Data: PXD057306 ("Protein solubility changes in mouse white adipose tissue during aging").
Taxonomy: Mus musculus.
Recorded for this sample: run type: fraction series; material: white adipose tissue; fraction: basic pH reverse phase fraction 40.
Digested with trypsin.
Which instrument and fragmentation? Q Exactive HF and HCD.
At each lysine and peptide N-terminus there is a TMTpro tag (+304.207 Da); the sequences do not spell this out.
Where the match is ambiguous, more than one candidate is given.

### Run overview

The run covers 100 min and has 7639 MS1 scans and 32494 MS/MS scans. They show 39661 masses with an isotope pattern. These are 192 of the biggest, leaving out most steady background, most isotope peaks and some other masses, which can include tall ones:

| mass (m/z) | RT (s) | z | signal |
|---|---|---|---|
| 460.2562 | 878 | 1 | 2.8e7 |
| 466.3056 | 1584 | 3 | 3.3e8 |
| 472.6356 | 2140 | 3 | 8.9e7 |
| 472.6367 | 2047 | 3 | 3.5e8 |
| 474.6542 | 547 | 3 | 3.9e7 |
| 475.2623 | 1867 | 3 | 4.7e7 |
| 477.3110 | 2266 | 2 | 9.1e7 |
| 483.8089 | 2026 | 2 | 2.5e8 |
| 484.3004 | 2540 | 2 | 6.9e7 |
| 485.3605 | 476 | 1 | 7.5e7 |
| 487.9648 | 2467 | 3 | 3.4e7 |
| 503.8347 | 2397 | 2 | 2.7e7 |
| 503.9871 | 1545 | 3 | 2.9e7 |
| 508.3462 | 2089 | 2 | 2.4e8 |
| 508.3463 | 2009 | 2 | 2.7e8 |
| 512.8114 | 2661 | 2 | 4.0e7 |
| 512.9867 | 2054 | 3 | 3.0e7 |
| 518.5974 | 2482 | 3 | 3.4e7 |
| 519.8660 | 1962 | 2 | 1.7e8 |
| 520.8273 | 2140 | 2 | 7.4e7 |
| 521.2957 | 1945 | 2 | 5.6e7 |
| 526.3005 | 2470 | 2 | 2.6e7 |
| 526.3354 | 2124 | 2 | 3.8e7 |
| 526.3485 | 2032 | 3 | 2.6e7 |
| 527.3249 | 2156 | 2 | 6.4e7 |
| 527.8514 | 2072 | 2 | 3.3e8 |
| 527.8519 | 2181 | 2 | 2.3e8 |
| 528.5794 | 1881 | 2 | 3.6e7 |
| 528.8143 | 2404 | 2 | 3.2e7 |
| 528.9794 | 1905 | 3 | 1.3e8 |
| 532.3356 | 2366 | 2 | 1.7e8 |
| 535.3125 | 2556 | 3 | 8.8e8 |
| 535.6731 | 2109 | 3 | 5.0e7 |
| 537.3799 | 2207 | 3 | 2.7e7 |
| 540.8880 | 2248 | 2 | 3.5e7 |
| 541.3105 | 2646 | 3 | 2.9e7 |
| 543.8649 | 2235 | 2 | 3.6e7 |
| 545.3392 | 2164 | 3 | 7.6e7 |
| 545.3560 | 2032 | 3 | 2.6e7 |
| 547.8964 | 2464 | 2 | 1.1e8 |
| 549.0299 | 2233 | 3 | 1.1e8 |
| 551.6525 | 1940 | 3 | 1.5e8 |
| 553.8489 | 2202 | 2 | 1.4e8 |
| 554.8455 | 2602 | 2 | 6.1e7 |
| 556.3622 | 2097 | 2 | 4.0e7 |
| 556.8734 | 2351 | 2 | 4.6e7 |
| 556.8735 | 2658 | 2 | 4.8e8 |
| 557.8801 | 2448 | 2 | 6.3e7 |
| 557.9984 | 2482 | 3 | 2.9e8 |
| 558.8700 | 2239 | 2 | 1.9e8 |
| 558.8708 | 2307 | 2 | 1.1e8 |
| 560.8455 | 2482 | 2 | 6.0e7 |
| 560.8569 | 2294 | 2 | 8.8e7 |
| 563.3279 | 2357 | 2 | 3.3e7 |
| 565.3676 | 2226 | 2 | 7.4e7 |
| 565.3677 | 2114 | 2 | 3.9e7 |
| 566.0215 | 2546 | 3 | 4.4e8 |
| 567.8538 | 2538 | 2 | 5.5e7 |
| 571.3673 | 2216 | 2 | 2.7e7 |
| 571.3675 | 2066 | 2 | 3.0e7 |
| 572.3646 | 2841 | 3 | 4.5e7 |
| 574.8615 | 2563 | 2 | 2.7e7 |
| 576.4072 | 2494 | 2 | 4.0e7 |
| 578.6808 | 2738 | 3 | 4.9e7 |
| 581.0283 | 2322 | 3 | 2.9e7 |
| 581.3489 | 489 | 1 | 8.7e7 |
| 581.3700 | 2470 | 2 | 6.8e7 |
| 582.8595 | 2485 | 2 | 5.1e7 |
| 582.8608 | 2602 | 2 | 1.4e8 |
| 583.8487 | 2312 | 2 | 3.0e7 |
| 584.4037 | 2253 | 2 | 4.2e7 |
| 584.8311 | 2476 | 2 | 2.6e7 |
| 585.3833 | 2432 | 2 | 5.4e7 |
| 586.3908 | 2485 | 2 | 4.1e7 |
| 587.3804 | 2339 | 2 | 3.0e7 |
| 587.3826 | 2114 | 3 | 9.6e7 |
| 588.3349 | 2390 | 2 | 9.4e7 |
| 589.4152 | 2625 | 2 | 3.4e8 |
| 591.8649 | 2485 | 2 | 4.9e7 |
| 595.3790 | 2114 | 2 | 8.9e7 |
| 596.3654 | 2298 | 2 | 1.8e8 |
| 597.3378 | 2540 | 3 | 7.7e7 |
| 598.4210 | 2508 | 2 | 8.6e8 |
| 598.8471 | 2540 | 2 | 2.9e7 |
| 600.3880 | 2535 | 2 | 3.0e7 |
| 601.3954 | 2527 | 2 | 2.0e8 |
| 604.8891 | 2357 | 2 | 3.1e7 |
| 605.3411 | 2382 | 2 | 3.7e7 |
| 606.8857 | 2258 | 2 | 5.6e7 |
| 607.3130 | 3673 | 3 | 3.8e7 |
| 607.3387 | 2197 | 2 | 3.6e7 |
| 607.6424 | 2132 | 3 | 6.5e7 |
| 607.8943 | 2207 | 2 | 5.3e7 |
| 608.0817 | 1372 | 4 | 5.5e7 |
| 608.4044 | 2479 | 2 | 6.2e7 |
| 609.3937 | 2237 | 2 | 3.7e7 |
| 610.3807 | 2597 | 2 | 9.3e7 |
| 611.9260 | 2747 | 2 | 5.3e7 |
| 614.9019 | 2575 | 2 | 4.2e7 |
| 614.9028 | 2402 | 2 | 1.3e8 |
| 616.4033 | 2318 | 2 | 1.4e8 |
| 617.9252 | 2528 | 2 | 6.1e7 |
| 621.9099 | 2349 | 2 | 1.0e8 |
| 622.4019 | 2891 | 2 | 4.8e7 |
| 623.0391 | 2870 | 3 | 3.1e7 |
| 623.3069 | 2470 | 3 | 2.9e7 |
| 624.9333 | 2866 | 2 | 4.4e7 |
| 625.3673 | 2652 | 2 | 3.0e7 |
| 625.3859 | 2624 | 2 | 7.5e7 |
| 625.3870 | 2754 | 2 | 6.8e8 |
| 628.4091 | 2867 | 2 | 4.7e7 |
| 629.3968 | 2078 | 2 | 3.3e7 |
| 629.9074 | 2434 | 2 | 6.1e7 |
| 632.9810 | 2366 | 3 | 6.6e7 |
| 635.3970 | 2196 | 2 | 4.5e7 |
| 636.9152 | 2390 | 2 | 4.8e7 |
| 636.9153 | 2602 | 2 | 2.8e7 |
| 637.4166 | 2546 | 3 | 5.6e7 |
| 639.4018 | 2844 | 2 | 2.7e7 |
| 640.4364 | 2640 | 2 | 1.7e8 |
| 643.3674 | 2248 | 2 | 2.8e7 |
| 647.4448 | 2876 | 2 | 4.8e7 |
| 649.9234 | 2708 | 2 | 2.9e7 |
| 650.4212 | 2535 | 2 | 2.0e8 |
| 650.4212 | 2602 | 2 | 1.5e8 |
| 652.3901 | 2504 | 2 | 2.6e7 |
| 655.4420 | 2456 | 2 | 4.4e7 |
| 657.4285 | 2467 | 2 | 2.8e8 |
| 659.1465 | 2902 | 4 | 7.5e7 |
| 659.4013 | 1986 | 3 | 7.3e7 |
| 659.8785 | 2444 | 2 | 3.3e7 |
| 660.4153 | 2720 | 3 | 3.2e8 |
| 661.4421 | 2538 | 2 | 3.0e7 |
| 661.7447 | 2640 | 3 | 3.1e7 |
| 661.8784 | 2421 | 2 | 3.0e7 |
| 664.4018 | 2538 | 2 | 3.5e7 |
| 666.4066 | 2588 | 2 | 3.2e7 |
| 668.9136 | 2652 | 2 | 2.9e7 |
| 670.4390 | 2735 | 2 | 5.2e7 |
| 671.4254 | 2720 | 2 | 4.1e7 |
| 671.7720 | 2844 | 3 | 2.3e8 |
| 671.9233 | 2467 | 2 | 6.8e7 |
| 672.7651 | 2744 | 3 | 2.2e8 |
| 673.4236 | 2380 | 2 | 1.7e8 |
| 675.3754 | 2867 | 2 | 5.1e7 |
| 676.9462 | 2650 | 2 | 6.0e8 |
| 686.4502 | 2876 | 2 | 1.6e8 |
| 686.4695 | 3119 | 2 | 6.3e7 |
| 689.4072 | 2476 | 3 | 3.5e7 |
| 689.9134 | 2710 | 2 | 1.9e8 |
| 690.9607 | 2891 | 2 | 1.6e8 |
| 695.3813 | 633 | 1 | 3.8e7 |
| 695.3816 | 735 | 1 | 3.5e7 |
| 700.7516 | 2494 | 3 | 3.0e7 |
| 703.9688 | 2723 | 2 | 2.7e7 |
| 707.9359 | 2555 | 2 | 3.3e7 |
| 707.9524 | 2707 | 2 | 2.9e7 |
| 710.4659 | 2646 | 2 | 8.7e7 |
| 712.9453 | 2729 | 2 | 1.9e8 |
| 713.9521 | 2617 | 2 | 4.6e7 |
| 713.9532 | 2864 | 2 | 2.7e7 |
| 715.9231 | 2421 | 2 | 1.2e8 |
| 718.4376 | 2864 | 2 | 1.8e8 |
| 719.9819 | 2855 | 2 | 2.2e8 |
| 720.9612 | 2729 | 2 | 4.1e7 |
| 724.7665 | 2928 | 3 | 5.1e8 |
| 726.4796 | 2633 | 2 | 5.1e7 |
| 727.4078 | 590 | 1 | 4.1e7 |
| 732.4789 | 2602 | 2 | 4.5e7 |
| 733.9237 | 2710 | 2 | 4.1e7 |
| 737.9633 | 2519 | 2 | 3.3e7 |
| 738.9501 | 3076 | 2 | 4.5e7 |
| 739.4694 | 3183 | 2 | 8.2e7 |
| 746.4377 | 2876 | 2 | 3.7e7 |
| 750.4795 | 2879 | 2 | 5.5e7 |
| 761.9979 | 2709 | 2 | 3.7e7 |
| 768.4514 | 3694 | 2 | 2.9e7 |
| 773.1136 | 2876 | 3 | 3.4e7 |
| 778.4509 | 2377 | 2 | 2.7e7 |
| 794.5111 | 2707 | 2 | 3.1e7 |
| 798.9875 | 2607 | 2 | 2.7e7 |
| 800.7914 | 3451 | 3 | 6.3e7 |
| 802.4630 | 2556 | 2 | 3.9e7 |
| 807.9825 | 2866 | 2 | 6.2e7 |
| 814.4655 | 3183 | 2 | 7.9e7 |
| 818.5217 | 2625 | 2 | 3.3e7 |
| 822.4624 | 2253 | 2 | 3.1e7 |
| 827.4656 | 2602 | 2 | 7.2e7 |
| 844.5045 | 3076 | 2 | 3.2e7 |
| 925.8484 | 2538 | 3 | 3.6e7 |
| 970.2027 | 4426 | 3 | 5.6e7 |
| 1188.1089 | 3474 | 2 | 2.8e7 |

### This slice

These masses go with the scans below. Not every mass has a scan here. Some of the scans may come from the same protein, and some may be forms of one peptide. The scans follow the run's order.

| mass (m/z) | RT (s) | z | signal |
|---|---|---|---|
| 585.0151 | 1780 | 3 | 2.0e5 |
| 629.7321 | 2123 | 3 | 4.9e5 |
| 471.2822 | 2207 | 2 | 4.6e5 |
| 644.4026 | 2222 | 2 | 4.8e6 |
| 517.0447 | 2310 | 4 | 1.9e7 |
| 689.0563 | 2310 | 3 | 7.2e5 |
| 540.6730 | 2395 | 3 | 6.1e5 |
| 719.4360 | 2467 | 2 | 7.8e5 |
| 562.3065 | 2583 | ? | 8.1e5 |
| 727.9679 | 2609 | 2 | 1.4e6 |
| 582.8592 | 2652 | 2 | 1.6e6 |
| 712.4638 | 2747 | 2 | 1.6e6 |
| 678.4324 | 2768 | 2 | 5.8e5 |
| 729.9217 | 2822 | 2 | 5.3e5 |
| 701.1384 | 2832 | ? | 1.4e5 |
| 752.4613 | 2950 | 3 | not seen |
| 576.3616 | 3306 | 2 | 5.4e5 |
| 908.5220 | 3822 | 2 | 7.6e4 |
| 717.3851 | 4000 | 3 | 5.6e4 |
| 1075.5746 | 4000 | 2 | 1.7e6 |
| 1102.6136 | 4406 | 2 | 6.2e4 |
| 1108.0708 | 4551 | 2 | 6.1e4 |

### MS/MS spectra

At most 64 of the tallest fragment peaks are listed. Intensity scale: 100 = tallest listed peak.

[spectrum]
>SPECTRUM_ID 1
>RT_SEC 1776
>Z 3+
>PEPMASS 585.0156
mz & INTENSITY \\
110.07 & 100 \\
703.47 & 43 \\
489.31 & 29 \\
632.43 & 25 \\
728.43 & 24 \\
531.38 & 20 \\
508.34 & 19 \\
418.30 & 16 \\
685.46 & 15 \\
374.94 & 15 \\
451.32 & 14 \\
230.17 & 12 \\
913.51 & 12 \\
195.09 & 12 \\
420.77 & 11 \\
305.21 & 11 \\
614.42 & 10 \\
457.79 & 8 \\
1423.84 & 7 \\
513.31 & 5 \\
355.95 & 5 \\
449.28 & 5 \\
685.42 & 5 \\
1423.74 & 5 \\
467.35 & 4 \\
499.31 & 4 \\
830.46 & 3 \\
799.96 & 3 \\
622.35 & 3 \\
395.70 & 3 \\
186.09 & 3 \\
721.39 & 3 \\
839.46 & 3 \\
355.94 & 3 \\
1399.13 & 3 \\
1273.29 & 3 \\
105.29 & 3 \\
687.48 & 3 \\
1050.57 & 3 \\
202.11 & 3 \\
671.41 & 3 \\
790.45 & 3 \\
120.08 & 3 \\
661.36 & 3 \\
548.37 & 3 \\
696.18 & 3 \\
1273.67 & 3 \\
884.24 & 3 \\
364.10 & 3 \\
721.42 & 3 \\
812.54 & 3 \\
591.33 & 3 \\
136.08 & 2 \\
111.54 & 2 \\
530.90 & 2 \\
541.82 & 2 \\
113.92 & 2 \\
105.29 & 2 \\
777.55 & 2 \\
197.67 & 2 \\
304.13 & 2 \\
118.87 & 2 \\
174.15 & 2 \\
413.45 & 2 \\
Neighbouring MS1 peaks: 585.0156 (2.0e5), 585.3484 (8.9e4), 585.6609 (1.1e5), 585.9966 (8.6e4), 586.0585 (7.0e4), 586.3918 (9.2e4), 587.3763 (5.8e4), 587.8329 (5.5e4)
Likeliest peptide: LLTAHGQGYGK, probability 99%
Assigned peaks:
110.07,imm H
136.08,imm Y
186.09,int(GQ)
195.09,int(HG)
305.21,intact tag
418.30,b1
420.77,b5^2+
449.28,b6^2+
451.32,y1
508.34,y2
513.31,b7^2+
531.38,b2
541.82,b8^2+
614.42,b3-H2O
632.43,b3
671.41,y3
685.46,b4-H2O
703.47,b4
728.43,y4
839.46,y5-NH3
913.51,y6
1050.57,y7

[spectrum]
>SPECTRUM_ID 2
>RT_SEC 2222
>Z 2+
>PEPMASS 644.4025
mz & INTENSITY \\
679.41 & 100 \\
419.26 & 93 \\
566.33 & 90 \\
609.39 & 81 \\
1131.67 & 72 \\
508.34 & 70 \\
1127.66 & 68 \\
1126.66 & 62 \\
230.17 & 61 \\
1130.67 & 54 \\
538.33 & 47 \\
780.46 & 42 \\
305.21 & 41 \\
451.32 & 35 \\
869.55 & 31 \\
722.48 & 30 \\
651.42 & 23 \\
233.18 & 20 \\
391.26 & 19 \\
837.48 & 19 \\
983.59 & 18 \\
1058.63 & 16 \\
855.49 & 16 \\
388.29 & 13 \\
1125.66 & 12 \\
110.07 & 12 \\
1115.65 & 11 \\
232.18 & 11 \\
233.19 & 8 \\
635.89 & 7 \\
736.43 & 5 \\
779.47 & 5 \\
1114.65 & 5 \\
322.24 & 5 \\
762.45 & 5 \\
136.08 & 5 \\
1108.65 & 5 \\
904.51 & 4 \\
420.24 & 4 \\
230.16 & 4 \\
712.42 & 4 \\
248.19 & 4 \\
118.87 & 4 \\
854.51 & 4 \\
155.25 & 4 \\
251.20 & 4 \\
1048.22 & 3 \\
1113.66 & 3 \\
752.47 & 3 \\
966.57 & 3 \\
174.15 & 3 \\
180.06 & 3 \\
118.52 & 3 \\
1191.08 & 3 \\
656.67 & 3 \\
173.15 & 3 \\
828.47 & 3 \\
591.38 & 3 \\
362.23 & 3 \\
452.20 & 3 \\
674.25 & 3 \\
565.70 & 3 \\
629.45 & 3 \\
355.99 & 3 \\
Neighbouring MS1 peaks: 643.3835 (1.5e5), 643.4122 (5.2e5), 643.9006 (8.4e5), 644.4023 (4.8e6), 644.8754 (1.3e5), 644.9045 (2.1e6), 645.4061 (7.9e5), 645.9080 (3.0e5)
Likeliest peptide: GGFLTGK, probability 75%
Assigned peaks:
305.21,intact tag
362.23,b1
391.26,a2
419.26,b2
451.32,y1
508.34,y2
538.33,a3
566.33,b3
591.38,y3-H2O
609.39,y3
635.89,precursor-NH3^2+
651.42,a4
679.41,b4
722.48,y4
752.47,a5
762.45,b5-H2O
780.46,b5
837.48,b6
869.55,y5

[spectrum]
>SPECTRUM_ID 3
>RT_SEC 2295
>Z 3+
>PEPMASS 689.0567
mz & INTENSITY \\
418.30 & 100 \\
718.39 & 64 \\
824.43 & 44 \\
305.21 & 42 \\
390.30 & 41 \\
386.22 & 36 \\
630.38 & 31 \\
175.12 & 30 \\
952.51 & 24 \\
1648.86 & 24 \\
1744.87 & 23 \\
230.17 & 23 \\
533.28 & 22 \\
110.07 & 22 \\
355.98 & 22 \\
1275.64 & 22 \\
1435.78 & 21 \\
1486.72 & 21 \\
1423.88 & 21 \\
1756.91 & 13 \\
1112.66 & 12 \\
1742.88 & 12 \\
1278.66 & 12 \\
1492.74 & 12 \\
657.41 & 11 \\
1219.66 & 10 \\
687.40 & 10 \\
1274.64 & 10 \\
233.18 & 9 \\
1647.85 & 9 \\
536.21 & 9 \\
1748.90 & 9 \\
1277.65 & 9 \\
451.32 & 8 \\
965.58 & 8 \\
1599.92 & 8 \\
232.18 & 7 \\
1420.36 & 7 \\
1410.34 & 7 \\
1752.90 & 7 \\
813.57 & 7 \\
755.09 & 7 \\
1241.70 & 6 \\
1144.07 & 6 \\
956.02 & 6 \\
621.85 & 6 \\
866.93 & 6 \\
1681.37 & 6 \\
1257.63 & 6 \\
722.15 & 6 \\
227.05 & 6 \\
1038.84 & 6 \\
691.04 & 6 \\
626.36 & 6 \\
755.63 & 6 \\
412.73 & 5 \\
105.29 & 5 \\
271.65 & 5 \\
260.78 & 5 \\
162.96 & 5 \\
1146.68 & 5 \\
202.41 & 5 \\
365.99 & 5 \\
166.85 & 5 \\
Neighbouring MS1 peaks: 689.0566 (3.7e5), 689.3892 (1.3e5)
Likeliest peptide: LPDGHEFKFPNR, probability 99%
Assigned peaks:
110.07,imm H
175.12,y1
305.21,intact tag
386.22,y3
390.30,a1
412.73,b5^2+
418.30,b1
533.28,y4
536.21,int(PDGHE)
630.38,b3
687.40,b4
718.39,y9^2+
824.43,y11^2+
965.58,y5
1112.66,y6
1241.70,y7
1435.78,y9
1647.85,y11

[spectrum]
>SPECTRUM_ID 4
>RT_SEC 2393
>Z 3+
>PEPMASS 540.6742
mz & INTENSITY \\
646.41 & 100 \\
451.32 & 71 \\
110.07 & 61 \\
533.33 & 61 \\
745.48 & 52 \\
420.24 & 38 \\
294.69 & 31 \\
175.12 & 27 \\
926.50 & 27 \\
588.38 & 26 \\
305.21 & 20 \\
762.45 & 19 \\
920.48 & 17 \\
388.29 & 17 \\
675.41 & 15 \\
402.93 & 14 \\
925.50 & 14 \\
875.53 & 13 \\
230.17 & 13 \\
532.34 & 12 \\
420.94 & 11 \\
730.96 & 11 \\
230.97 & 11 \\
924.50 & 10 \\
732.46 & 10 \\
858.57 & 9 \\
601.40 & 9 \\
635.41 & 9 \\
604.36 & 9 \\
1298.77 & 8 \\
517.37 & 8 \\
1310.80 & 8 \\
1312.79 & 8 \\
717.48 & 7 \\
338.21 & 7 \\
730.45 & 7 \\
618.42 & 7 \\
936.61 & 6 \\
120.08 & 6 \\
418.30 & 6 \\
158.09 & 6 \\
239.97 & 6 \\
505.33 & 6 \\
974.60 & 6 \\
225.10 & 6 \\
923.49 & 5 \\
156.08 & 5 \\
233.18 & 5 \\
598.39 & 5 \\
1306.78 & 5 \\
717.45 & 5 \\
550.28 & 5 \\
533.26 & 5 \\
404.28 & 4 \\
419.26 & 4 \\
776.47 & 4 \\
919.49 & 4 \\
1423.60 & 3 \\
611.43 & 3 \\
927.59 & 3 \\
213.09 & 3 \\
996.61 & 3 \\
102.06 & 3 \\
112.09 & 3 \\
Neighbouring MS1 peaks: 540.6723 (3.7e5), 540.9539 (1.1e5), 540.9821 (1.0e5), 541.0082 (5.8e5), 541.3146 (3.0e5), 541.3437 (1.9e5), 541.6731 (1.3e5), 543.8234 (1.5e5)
Likeliest peptide: DILVLSSHK, probability 99%
Assigned peaks:
110.07,imm H
225.10,int(SH)
294.69,y2^2+
305.21,intact tag
338.21,y3^2+
420.24,b1
451.32,y1
505.33,a2
533.33,b2
588.38,y2
618.42,a3
646.41,b3
675.41,y3
717.48,a4
745.48,b4
762.45,y4
858.57,b5
875.53,y5
927.59,b6-H2O
974.60,y6

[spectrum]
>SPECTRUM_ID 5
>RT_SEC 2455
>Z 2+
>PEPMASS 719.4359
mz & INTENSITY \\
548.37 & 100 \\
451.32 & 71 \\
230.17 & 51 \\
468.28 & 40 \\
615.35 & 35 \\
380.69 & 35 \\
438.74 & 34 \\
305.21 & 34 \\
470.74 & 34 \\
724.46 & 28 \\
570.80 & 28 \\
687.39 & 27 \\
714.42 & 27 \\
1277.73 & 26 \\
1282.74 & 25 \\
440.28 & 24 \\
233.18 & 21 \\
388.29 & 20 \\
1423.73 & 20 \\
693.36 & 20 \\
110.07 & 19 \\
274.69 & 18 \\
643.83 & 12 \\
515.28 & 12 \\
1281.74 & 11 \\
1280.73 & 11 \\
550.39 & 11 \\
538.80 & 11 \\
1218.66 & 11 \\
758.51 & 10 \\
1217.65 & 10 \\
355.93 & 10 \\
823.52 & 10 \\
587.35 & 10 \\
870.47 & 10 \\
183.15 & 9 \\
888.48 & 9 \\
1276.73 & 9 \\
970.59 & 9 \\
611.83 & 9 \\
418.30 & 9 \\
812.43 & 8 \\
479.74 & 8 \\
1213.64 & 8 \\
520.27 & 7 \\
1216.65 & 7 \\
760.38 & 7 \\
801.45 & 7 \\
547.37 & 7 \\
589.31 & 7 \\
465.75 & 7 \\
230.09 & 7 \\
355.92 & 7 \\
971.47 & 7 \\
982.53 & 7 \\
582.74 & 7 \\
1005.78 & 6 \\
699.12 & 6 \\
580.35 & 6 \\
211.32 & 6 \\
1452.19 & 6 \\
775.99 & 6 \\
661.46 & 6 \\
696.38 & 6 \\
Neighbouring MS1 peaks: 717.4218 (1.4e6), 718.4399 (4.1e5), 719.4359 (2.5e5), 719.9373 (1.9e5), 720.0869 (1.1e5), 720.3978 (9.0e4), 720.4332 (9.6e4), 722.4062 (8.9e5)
Likeliest peptide: YFVSSVK, probability 99%
Assigned peaks:
305.21,intact tag
440.28,a1
451.32,y1
468.28,b1
550.39,y2
587.35,a2
615.35,b2
714.42,b3
724.46,y4
801.45,b4
823.52,y5
870.47,b5-H2O
888.48,b5
970.59,y6

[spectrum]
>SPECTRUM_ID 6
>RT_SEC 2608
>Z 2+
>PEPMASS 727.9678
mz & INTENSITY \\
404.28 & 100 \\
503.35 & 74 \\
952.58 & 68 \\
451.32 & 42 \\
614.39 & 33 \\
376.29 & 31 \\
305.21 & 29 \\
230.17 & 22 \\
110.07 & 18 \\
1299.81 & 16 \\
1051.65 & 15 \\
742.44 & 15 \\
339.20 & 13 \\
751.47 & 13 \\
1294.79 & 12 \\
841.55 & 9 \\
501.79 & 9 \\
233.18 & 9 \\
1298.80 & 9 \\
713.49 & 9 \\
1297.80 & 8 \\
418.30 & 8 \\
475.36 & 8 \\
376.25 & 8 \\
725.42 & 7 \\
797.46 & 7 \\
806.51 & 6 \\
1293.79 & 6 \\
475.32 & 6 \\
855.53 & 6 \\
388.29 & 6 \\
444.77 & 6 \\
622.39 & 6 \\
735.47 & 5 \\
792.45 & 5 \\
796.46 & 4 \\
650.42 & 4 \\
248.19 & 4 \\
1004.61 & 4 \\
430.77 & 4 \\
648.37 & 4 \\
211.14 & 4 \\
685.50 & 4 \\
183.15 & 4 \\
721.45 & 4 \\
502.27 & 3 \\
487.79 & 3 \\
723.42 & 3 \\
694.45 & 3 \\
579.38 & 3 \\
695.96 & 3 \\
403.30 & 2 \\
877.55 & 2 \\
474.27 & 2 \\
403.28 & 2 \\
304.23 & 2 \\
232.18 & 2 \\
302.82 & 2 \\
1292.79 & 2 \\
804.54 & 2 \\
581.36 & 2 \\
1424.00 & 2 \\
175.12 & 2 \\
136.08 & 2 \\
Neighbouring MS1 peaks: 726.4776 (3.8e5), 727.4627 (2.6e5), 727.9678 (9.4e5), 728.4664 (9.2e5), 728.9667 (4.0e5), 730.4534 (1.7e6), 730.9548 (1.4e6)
Likeliest peptide: VVPLQYK, probability 99%
Assigned peaks:
136.08,imm Y
183.15,int(PL-CO)
211.14,int(PL)
305.21,intact tag
339.20,int(PLQ)
376.29,a1
404.28,b1
451.32,y1
475.36,a2
502.27,int(PLQY)
503.35,b2
614.39,y2
685.50,a4
713.49,b4
725.42,y3-NH3
742.44,y3
841.55,b5
855.53,y4
952.58,y5
1004.61,b6
1051.65,y6
Probable co-eluting peptide: AVFLAAQK [z=2] - b2 475.32, y2 579.38, b3 622.39, y3 650.42, y4 721.45, b4 735.47, b5 806.51, b6 877.55

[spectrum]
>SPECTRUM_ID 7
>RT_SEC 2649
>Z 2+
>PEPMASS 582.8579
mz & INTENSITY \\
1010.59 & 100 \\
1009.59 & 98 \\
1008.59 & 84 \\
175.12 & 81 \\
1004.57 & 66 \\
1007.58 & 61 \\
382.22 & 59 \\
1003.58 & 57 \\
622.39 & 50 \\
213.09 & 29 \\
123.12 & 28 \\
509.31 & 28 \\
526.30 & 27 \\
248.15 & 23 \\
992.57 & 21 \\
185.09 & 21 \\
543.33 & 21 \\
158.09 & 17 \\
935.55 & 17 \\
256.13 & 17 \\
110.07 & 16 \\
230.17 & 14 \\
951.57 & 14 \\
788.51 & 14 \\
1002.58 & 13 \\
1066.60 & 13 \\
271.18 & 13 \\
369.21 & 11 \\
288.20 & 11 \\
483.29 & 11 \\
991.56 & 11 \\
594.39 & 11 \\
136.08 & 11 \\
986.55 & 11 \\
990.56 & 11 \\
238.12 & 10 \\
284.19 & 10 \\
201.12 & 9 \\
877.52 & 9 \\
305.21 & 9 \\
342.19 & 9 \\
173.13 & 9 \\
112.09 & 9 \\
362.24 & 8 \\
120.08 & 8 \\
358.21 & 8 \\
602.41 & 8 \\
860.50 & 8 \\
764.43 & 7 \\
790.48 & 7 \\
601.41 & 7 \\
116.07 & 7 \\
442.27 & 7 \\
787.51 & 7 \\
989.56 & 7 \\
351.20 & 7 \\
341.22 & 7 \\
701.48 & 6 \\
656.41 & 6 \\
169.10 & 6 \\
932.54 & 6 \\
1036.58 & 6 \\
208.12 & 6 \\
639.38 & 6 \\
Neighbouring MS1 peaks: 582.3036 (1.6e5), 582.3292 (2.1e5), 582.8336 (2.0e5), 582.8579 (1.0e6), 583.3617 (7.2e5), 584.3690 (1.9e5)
Likeliest peptide: GFLPASLR, probability 99%
Assigned peaks:
112.09,imm R-NH3
120.08,imm F
158.09,y1-NH3
175.12,y1
238.12,int(PAS-H2O)
256.13,int(PAS)
271.18,y2-NH3
288.20,y2
305.21,intact tag
358.21,y3-NH3
362.24,b1
369.21,int(LPAS)
509.31,b2
526.30,y5-NH3
543.33,y5
594.39,a3
622.39,b3
639.38,y6-NH3
656.41,y6
790.48,b5
877.52,b6

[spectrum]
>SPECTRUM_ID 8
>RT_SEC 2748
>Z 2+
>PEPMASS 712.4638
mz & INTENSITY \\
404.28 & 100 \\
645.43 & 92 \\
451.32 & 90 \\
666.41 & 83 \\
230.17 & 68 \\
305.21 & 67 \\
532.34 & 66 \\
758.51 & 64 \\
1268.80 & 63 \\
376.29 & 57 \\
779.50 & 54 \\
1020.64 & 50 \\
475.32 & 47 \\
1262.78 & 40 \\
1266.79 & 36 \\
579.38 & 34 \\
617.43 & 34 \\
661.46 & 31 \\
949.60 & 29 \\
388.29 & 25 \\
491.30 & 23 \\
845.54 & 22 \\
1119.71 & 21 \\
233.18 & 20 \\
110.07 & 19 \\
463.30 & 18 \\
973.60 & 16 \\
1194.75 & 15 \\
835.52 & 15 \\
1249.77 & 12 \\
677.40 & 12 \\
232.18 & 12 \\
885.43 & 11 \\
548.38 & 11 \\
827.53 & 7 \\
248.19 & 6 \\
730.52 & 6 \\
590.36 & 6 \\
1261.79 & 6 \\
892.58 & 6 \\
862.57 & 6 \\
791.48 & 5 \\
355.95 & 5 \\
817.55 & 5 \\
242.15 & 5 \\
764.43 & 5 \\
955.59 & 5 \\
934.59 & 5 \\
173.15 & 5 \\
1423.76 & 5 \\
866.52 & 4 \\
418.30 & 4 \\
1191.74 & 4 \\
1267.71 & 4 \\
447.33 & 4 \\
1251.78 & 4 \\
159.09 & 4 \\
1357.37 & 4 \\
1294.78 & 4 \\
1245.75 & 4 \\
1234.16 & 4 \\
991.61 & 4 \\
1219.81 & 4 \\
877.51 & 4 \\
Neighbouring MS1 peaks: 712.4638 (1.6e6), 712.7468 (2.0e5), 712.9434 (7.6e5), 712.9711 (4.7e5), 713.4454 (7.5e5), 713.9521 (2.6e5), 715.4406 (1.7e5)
Likeliest peptide: VAGLLSQK, probability 99%
Assigned peaks:
242.15,int(AGL)
305.21,intact tag
376.29,a1
404.28,b1
447.33,a2
451.32,y1
475.32,b2
532.34,b3
579.38,y2
617.43,a4
645.43,b4
666.41,y3
730.52,a5
758.51,b5
779.50,y4
817.55,a6
827.53,b6-H2O
845.54,b6
892.58,y5
949.60,y6
955.59,b7-H2O
973.60,b7
1020.64,y7
Probable co-eluting peptide: WVSSPLK [z=2] - b2 590.36, y3 661.46, b3 677.40, b4 764.43, y5 835.52, y6 934.59

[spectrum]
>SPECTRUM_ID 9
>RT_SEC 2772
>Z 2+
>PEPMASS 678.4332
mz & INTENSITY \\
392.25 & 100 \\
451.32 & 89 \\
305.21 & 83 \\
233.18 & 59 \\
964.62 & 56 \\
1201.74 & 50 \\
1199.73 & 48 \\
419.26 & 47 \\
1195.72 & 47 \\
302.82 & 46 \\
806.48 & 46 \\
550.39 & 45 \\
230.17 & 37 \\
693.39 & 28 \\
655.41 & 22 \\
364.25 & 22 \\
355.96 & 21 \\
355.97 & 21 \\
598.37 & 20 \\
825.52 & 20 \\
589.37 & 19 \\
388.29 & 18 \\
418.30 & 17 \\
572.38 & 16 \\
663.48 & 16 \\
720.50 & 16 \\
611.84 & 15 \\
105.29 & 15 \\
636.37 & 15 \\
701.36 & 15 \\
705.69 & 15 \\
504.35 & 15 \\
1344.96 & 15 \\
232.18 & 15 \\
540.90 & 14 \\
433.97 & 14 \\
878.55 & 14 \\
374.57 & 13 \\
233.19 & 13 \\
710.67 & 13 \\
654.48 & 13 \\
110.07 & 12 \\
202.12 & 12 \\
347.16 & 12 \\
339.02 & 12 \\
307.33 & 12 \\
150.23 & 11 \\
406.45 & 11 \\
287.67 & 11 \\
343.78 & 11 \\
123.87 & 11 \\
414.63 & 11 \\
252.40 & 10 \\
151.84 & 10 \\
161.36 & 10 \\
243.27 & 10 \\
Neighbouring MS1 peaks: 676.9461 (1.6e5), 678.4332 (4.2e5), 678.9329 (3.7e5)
Likeliest peptide: SPFGIVK, probability 98%
Assigned peaks:
305.21,intact tag
364.25,a1
392.25,b1
451.32,y1
550.39,y2
636.37,b3
663.48,y3
693.39,b4
720.50,y4
806.48,b5
964.62,y6

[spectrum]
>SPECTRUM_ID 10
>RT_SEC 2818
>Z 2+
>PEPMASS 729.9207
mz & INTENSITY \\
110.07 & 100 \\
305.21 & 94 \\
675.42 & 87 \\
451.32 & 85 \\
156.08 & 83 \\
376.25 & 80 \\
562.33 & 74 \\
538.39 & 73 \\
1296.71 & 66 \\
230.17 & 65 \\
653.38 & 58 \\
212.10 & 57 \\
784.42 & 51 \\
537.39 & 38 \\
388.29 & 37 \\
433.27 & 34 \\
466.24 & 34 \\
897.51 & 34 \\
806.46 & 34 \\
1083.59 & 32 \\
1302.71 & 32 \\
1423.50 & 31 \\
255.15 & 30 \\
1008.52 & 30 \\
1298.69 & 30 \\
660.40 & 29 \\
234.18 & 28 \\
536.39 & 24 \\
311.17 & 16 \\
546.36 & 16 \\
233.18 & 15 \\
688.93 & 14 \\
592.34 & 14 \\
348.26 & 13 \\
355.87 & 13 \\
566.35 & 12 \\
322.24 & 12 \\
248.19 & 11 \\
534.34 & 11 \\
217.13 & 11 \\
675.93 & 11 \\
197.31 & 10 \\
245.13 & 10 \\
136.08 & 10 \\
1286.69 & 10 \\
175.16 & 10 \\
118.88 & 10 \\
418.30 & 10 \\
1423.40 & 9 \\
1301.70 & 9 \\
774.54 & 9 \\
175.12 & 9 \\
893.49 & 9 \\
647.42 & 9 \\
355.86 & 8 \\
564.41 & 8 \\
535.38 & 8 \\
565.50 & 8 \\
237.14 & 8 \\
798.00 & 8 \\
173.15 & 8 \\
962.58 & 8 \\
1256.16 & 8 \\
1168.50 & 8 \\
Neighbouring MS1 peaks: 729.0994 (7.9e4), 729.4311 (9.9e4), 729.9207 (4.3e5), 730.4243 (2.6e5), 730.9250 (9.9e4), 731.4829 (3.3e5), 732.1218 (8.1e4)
Likeliest peptide: AWLMSDK, probability 99%
Assigned peaks:
305.21,intact tag
348.26,a1
376.25,b1
451.32,y1
534.34,a2
562.33,b2
566.35,y2
647.42,a3
653.38,y3
675.42,b3
784.42,y4
806.46,b4
893.49,b5
897.51,y5
1008.52,b6
1083.59,y6

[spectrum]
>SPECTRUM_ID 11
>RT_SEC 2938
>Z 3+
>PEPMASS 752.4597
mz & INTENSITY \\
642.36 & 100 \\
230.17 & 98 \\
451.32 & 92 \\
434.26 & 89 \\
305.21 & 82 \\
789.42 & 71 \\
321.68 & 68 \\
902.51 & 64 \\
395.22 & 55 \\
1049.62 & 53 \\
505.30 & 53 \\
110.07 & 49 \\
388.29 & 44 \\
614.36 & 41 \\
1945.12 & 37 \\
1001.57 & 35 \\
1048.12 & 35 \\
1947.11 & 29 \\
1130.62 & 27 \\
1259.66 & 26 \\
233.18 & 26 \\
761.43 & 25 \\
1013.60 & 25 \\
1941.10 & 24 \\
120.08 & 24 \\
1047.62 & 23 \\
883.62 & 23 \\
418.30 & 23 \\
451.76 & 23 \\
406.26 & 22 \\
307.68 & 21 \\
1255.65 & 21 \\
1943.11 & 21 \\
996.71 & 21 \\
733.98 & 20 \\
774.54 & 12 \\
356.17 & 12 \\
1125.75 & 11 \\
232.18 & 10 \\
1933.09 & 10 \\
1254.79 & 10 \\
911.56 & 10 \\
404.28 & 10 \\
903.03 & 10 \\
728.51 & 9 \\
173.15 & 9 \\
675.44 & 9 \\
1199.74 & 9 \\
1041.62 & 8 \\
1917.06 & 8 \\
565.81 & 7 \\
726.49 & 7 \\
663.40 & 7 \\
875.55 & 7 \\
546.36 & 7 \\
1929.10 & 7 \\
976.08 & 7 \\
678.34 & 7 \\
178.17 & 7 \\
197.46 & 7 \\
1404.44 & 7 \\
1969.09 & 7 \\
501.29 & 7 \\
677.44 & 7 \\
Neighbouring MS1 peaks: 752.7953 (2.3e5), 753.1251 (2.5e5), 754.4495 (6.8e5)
Likeliest peptide: EAHFLVEELKK, probability 99%
Assigned peaks:
110.07,imm H
120.08,imm F
305.21,intact tag
321.68,b3^2+
356.17,int(AHF)
395.22,b4^2+
406.26,a1
434.26,b1
451.32,y1
451.76,b5^2+
501.29,b6^2+
505.30,b2
565.81,b7^2+
614.36,a3
642.36,b3
675.44,int(ELK)
677.44,y6^2+
733.98,y7^2+
761.43,a4
789.42,b4
883.62,y2
902.51,b5
903.03,b10^2+
911.56,y10^2+
996.71,y3
1001.57,b6
1125.75,y4
1130.62,b7
1254.79,y5
1259.66,b8

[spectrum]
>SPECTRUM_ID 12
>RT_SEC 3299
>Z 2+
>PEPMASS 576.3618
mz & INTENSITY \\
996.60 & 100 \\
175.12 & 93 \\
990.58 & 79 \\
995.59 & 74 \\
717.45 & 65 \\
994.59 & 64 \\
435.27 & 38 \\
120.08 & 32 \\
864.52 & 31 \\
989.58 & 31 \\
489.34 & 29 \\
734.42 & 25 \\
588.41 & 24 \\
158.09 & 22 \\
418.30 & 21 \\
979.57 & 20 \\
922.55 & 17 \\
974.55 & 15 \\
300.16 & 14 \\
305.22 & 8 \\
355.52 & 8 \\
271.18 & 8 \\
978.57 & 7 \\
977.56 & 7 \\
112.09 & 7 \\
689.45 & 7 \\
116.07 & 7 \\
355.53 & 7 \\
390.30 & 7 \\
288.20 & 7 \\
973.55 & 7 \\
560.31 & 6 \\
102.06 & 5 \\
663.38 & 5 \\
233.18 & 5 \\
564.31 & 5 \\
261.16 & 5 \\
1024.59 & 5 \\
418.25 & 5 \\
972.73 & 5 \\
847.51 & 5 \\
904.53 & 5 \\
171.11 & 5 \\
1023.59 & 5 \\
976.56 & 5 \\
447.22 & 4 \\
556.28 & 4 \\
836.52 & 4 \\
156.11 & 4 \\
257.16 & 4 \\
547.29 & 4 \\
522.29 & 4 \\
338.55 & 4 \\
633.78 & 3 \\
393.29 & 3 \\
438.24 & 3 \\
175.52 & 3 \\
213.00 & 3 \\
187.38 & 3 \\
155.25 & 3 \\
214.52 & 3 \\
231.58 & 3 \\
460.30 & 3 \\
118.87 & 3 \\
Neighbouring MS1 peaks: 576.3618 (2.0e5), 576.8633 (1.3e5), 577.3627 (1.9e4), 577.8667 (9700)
Likeliest peptide: IAVEFLR, probability 99%
Assigned peaks:
102.06,imm E
112.09,imm R-NH3
120.08,imm F
158.09,y1-NH3
171.11,int(AV)
175.12,y1
261.16,int(FL)
271.18,y2-NH3
288.20,y2
300.16,int(AVE)
305.22,intact tag
390.30,a1
418.25,y3-NH3
418.30,b1
435.27,y3
447.22,int(AVEF)
489.34,b2
547.29,y4-NH3
564.31,y4
588.41,b3
663.38,y5
689.45,a4
717.45,b4
734.42,y6
836.52,a5
864.52,b5

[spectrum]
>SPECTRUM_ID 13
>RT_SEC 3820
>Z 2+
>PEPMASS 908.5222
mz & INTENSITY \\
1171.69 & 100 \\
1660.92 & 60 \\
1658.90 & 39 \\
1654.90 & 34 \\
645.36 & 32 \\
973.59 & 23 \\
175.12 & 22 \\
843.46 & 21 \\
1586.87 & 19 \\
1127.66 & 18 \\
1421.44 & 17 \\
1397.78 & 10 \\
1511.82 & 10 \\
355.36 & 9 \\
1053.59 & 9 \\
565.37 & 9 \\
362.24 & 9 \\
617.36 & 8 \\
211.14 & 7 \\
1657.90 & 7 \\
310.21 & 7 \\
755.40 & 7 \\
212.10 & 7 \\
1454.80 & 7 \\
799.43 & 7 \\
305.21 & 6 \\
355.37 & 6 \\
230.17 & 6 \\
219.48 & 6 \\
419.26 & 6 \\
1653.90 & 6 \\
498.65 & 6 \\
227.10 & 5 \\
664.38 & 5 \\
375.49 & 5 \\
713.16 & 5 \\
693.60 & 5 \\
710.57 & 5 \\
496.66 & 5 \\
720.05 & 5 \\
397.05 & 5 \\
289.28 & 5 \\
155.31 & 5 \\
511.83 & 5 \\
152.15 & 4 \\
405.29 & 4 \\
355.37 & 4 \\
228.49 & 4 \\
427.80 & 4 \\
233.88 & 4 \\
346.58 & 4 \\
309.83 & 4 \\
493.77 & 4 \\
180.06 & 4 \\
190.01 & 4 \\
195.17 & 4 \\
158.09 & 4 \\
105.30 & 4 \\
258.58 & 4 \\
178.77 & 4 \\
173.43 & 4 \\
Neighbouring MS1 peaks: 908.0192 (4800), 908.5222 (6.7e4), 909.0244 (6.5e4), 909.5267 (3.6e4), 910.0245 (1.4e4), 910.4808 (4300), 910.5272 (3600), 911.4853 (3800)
Likeliest peptide: GGPEPTPLVQTFLR, probability 99%
Assigned peaks:
158.09,y1-NH3
175.12,y1
305.21,intact tag
310.21,int(PLV)
362.24,b1
419.26,b2
617.36,a4
645.36,b4
664.38,y5
843.46,b6
973.59,y8
1053.59,b8
1171.69,y10
1397.78,y12
1454.80,y13

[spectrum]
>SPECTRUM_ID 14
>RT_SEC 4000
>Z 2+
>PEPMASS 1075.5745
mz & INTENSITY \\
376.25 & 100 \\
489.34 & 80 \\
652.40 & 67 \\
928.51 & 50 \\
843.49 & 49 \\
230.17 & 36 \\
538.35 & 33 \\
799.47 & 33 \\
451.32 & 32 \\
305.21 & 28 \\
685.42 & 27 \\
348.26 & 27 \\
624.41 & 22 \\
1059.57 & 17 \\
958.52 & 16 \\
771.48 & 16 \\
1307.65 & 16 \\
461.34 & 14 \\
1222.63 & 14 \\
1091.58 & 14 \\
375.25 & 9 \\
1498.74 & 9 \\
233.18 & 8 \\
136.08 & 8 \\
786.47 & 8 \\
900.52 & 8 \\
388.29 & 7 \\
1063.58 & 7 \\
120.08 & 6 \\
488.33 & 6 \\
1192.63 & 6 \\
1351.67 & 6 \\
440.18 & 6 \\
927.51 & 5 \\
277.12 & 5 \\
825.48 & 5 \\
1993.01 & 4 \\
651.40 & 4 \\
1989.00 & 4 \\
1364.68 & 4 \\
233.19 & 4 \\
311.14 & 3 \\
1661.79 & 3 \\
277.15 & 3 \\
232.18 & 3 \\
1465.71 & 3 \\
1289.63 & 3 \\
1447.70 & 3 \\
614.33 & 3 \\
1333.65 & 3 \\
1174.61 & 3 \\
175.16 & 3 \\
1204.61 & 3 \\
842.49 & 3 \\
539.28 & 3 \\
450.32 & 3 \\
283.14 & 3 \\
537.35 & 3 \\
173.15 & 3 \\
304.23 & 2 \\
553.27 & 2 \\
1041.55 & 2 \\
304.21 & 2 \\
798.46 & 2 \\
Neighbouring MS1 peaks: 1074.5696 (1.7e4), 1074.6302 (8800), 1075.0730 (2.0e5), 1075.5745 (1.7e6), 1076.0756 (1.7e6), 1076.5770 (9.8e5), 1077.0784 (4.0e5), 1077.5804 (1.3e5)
Likeliest peptide: ALYFEYTDGTFSK, probability 99%
Assigned peaks:
120.08,imm F
136.08,imm Y
277.12,int(FE)
277.15,int(LY)
283.14,int(YF-CO)
305.21,intact tag
311.14,int(YF)
348.26,a1
376.25,b1
440.18,int(YFE)
451.32,y1
461.34,a2
489.34,b2
538.35,y2
553.27,int(LYFE)
624.41,a3
652.40,b3
685.42,y3
771.48,a4
786.47,y4
799.47,b4
825.48,y5-H2O
843.49,y5
900.52,a5
928.51,b5
958.52,y6
1041.55,y7-H2O
1059.57,y7
1063.58,a6
1091.58,b6
1174.61,b7-H2O
1192.63,b7
1204.61,y8-H2O
1222.63,y8
1289.63,b8-H2O
1307.65,b8
1333.65,y9-H2O
1351.67,y9
1364.68,b9
1447.70,b10-H2O
1498.74,y10

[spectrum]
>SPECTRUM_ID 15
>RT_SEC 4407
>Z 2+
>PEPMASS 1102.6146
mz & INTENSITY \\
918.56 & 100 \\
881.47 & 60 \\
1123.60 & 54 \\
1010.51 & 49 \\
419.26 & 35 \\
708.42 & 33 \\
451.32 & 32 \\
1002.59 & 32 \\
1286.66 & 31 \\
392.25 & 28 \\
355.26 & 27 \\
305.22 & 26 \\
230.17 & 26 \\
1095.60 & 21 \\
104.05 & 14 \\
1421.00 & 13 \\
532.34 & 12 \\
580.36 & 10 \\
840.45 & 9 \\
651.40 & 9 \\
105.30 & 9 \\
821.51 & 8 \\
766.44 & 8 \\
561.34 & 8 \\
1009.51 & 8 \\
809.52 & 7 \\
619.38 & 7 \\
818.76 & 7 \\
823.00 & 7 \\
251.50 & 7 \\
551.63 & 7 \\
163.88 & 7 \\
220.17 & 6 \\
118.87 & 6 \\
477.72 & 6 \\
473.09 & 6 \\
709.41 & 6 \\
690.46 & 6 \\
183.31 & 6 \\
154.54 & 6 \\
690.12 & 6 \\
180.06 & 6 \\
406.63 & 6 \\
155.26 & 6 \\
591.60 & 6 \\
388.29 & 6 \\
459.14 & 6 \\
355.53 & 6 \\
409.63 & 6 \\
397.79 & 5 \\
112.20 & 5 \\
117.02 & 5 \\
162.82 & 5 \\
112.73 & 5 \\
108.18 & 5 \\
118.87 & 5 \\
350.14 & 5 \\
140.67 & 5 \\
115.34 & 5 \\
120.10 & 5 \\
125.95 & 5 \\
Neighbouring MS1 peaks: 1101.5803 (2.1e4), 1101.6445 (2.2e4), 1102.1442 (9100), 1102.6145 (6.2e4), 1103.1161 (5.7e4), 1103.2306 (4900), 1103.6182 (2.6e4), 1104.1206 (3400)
Likeliest peptide: NLSFDELYPLGAEK, probability 99%
Assigned peaks:
305.22,intact tag
350.14,int(SFD)
419.26,b1
451.32,y1
532.34,b2
580.36,y2
619.38,b3
651.40,y3
708.42,y4
766.44,b4
821.51,y5
881.47,b5
918.56,y6
1010.51,b6
1095.60,a7
1123.60,b7
1286.66,b8

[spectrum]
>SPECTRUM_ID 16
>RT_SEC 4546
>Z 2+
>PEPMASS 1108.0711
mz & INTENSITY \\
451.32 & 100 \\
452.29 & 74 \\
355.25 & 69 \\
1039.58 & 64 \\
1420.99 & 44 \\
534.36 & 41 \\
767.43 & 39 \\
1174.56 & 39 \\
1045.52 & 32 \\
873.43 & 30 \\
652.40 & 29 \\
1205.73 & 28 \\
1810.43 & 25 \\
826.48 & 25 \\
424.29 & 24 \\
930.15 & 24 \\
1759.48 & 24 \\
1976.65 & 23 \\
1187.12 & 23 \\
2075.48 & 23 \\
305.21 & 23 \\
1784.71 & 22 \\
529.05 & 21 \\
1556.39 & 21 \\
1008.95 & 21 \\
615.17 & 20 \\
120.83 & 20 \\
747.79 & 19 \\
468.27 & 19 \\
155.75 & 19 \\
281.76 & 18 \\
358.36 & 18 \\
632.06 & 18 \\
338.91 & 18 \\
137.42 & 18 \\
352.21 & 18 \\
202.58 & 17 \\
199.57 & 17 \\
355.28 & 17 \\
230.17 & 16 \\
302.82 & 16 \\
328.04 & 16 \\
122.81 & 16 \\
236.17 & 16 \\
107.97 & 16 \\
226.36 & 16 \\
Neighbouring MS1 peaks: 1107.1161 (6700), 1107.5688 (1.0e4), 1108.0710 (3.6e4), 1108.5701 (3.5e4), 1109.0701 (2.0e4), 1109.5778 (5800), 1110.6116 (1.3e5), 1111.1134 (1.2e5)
Likeliest peptide: FLSDYDELSGWM[Oxidation]K, probability 99%
Assigned peaks:
305.21,intact tag
424.29,a1
451.32,y1
452.29,b1
534.36,y2-CH4SO
652.40,b3
767.43,b4
873.43,y12-H2O^2+
1045.52,b6
1174.56,b7

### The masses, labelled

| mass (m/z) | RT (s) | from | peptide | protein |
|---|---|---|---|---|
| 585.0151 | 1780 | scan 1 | LLTAHGQGYGK | Trappc12 |
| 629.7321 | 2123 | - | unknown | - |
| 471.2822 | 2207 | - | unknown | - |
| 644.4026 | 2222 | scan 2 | GGFLTGK (uncertain) | - |
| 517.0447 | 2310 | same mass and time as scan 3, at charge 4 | LPDGHEFKFPNR | Lgals1 |
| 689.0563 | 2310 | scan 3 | LPDGHEFKFPNR | Lgals1 |
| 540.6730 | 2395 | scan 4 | DILVLSSHK | Znf638 |
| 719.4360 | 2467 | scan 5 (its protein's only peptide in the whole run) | YFVSSVK | Mbl2 (rests on one peptide) |
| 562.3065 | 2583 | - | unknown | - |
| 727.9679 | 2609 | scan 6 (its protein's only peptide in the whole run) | VVPLQYK | Glb1l2 (rests on one peptide) |
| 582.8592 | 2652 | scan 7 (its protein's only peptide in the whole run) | GFLPASLR | Pex1 (rests on one peptide) |
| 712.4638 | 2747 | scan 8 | VAGLLSQK | Igf2r |
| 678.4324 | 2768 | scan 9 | SPFGIVK | Znf638 |
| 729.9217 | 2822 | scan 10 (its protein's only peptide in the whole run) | AWLMSDK | Man1a1 (or a close relative) (rests on one peptide) |
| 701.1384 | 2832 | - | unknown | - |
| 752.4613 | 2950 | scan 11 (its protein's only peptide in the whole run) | EAHFLVEELKK | Cyp2e1 (rests on one peptide) |
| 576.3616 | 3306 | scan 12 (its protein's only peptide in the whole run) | IAVEFLR | Commd2 (rests on one peptide) |
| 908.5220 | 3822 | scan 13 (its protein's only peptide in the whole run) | GGPEPTPLVQTFLR | Ggcx (rests on one peptide) |
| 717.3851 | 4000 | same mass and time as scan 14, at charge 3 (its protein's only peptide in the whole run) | ALYFEYTDGTFSK | Cp (rests on one peptide) |
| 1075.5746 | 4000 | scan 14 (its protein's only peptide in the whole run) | ALYFEYTDGTFSK | Cp (rests on one peptide) |
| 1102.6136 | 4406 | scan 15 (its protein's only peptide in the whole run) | NLSFDELYPLGAEK | Ahctf1 (rests on one peptide) |
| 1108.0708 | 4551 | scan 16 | FLSDYDELSGWM[Oxidation]K | Spta1 |

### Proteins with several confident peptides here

- Scans 4 and 9: 2 peptides of Zinc finger protein 638 (Znf638, Q61464). These scans cover residues 381-387 and 931-939 of its 1960 residues.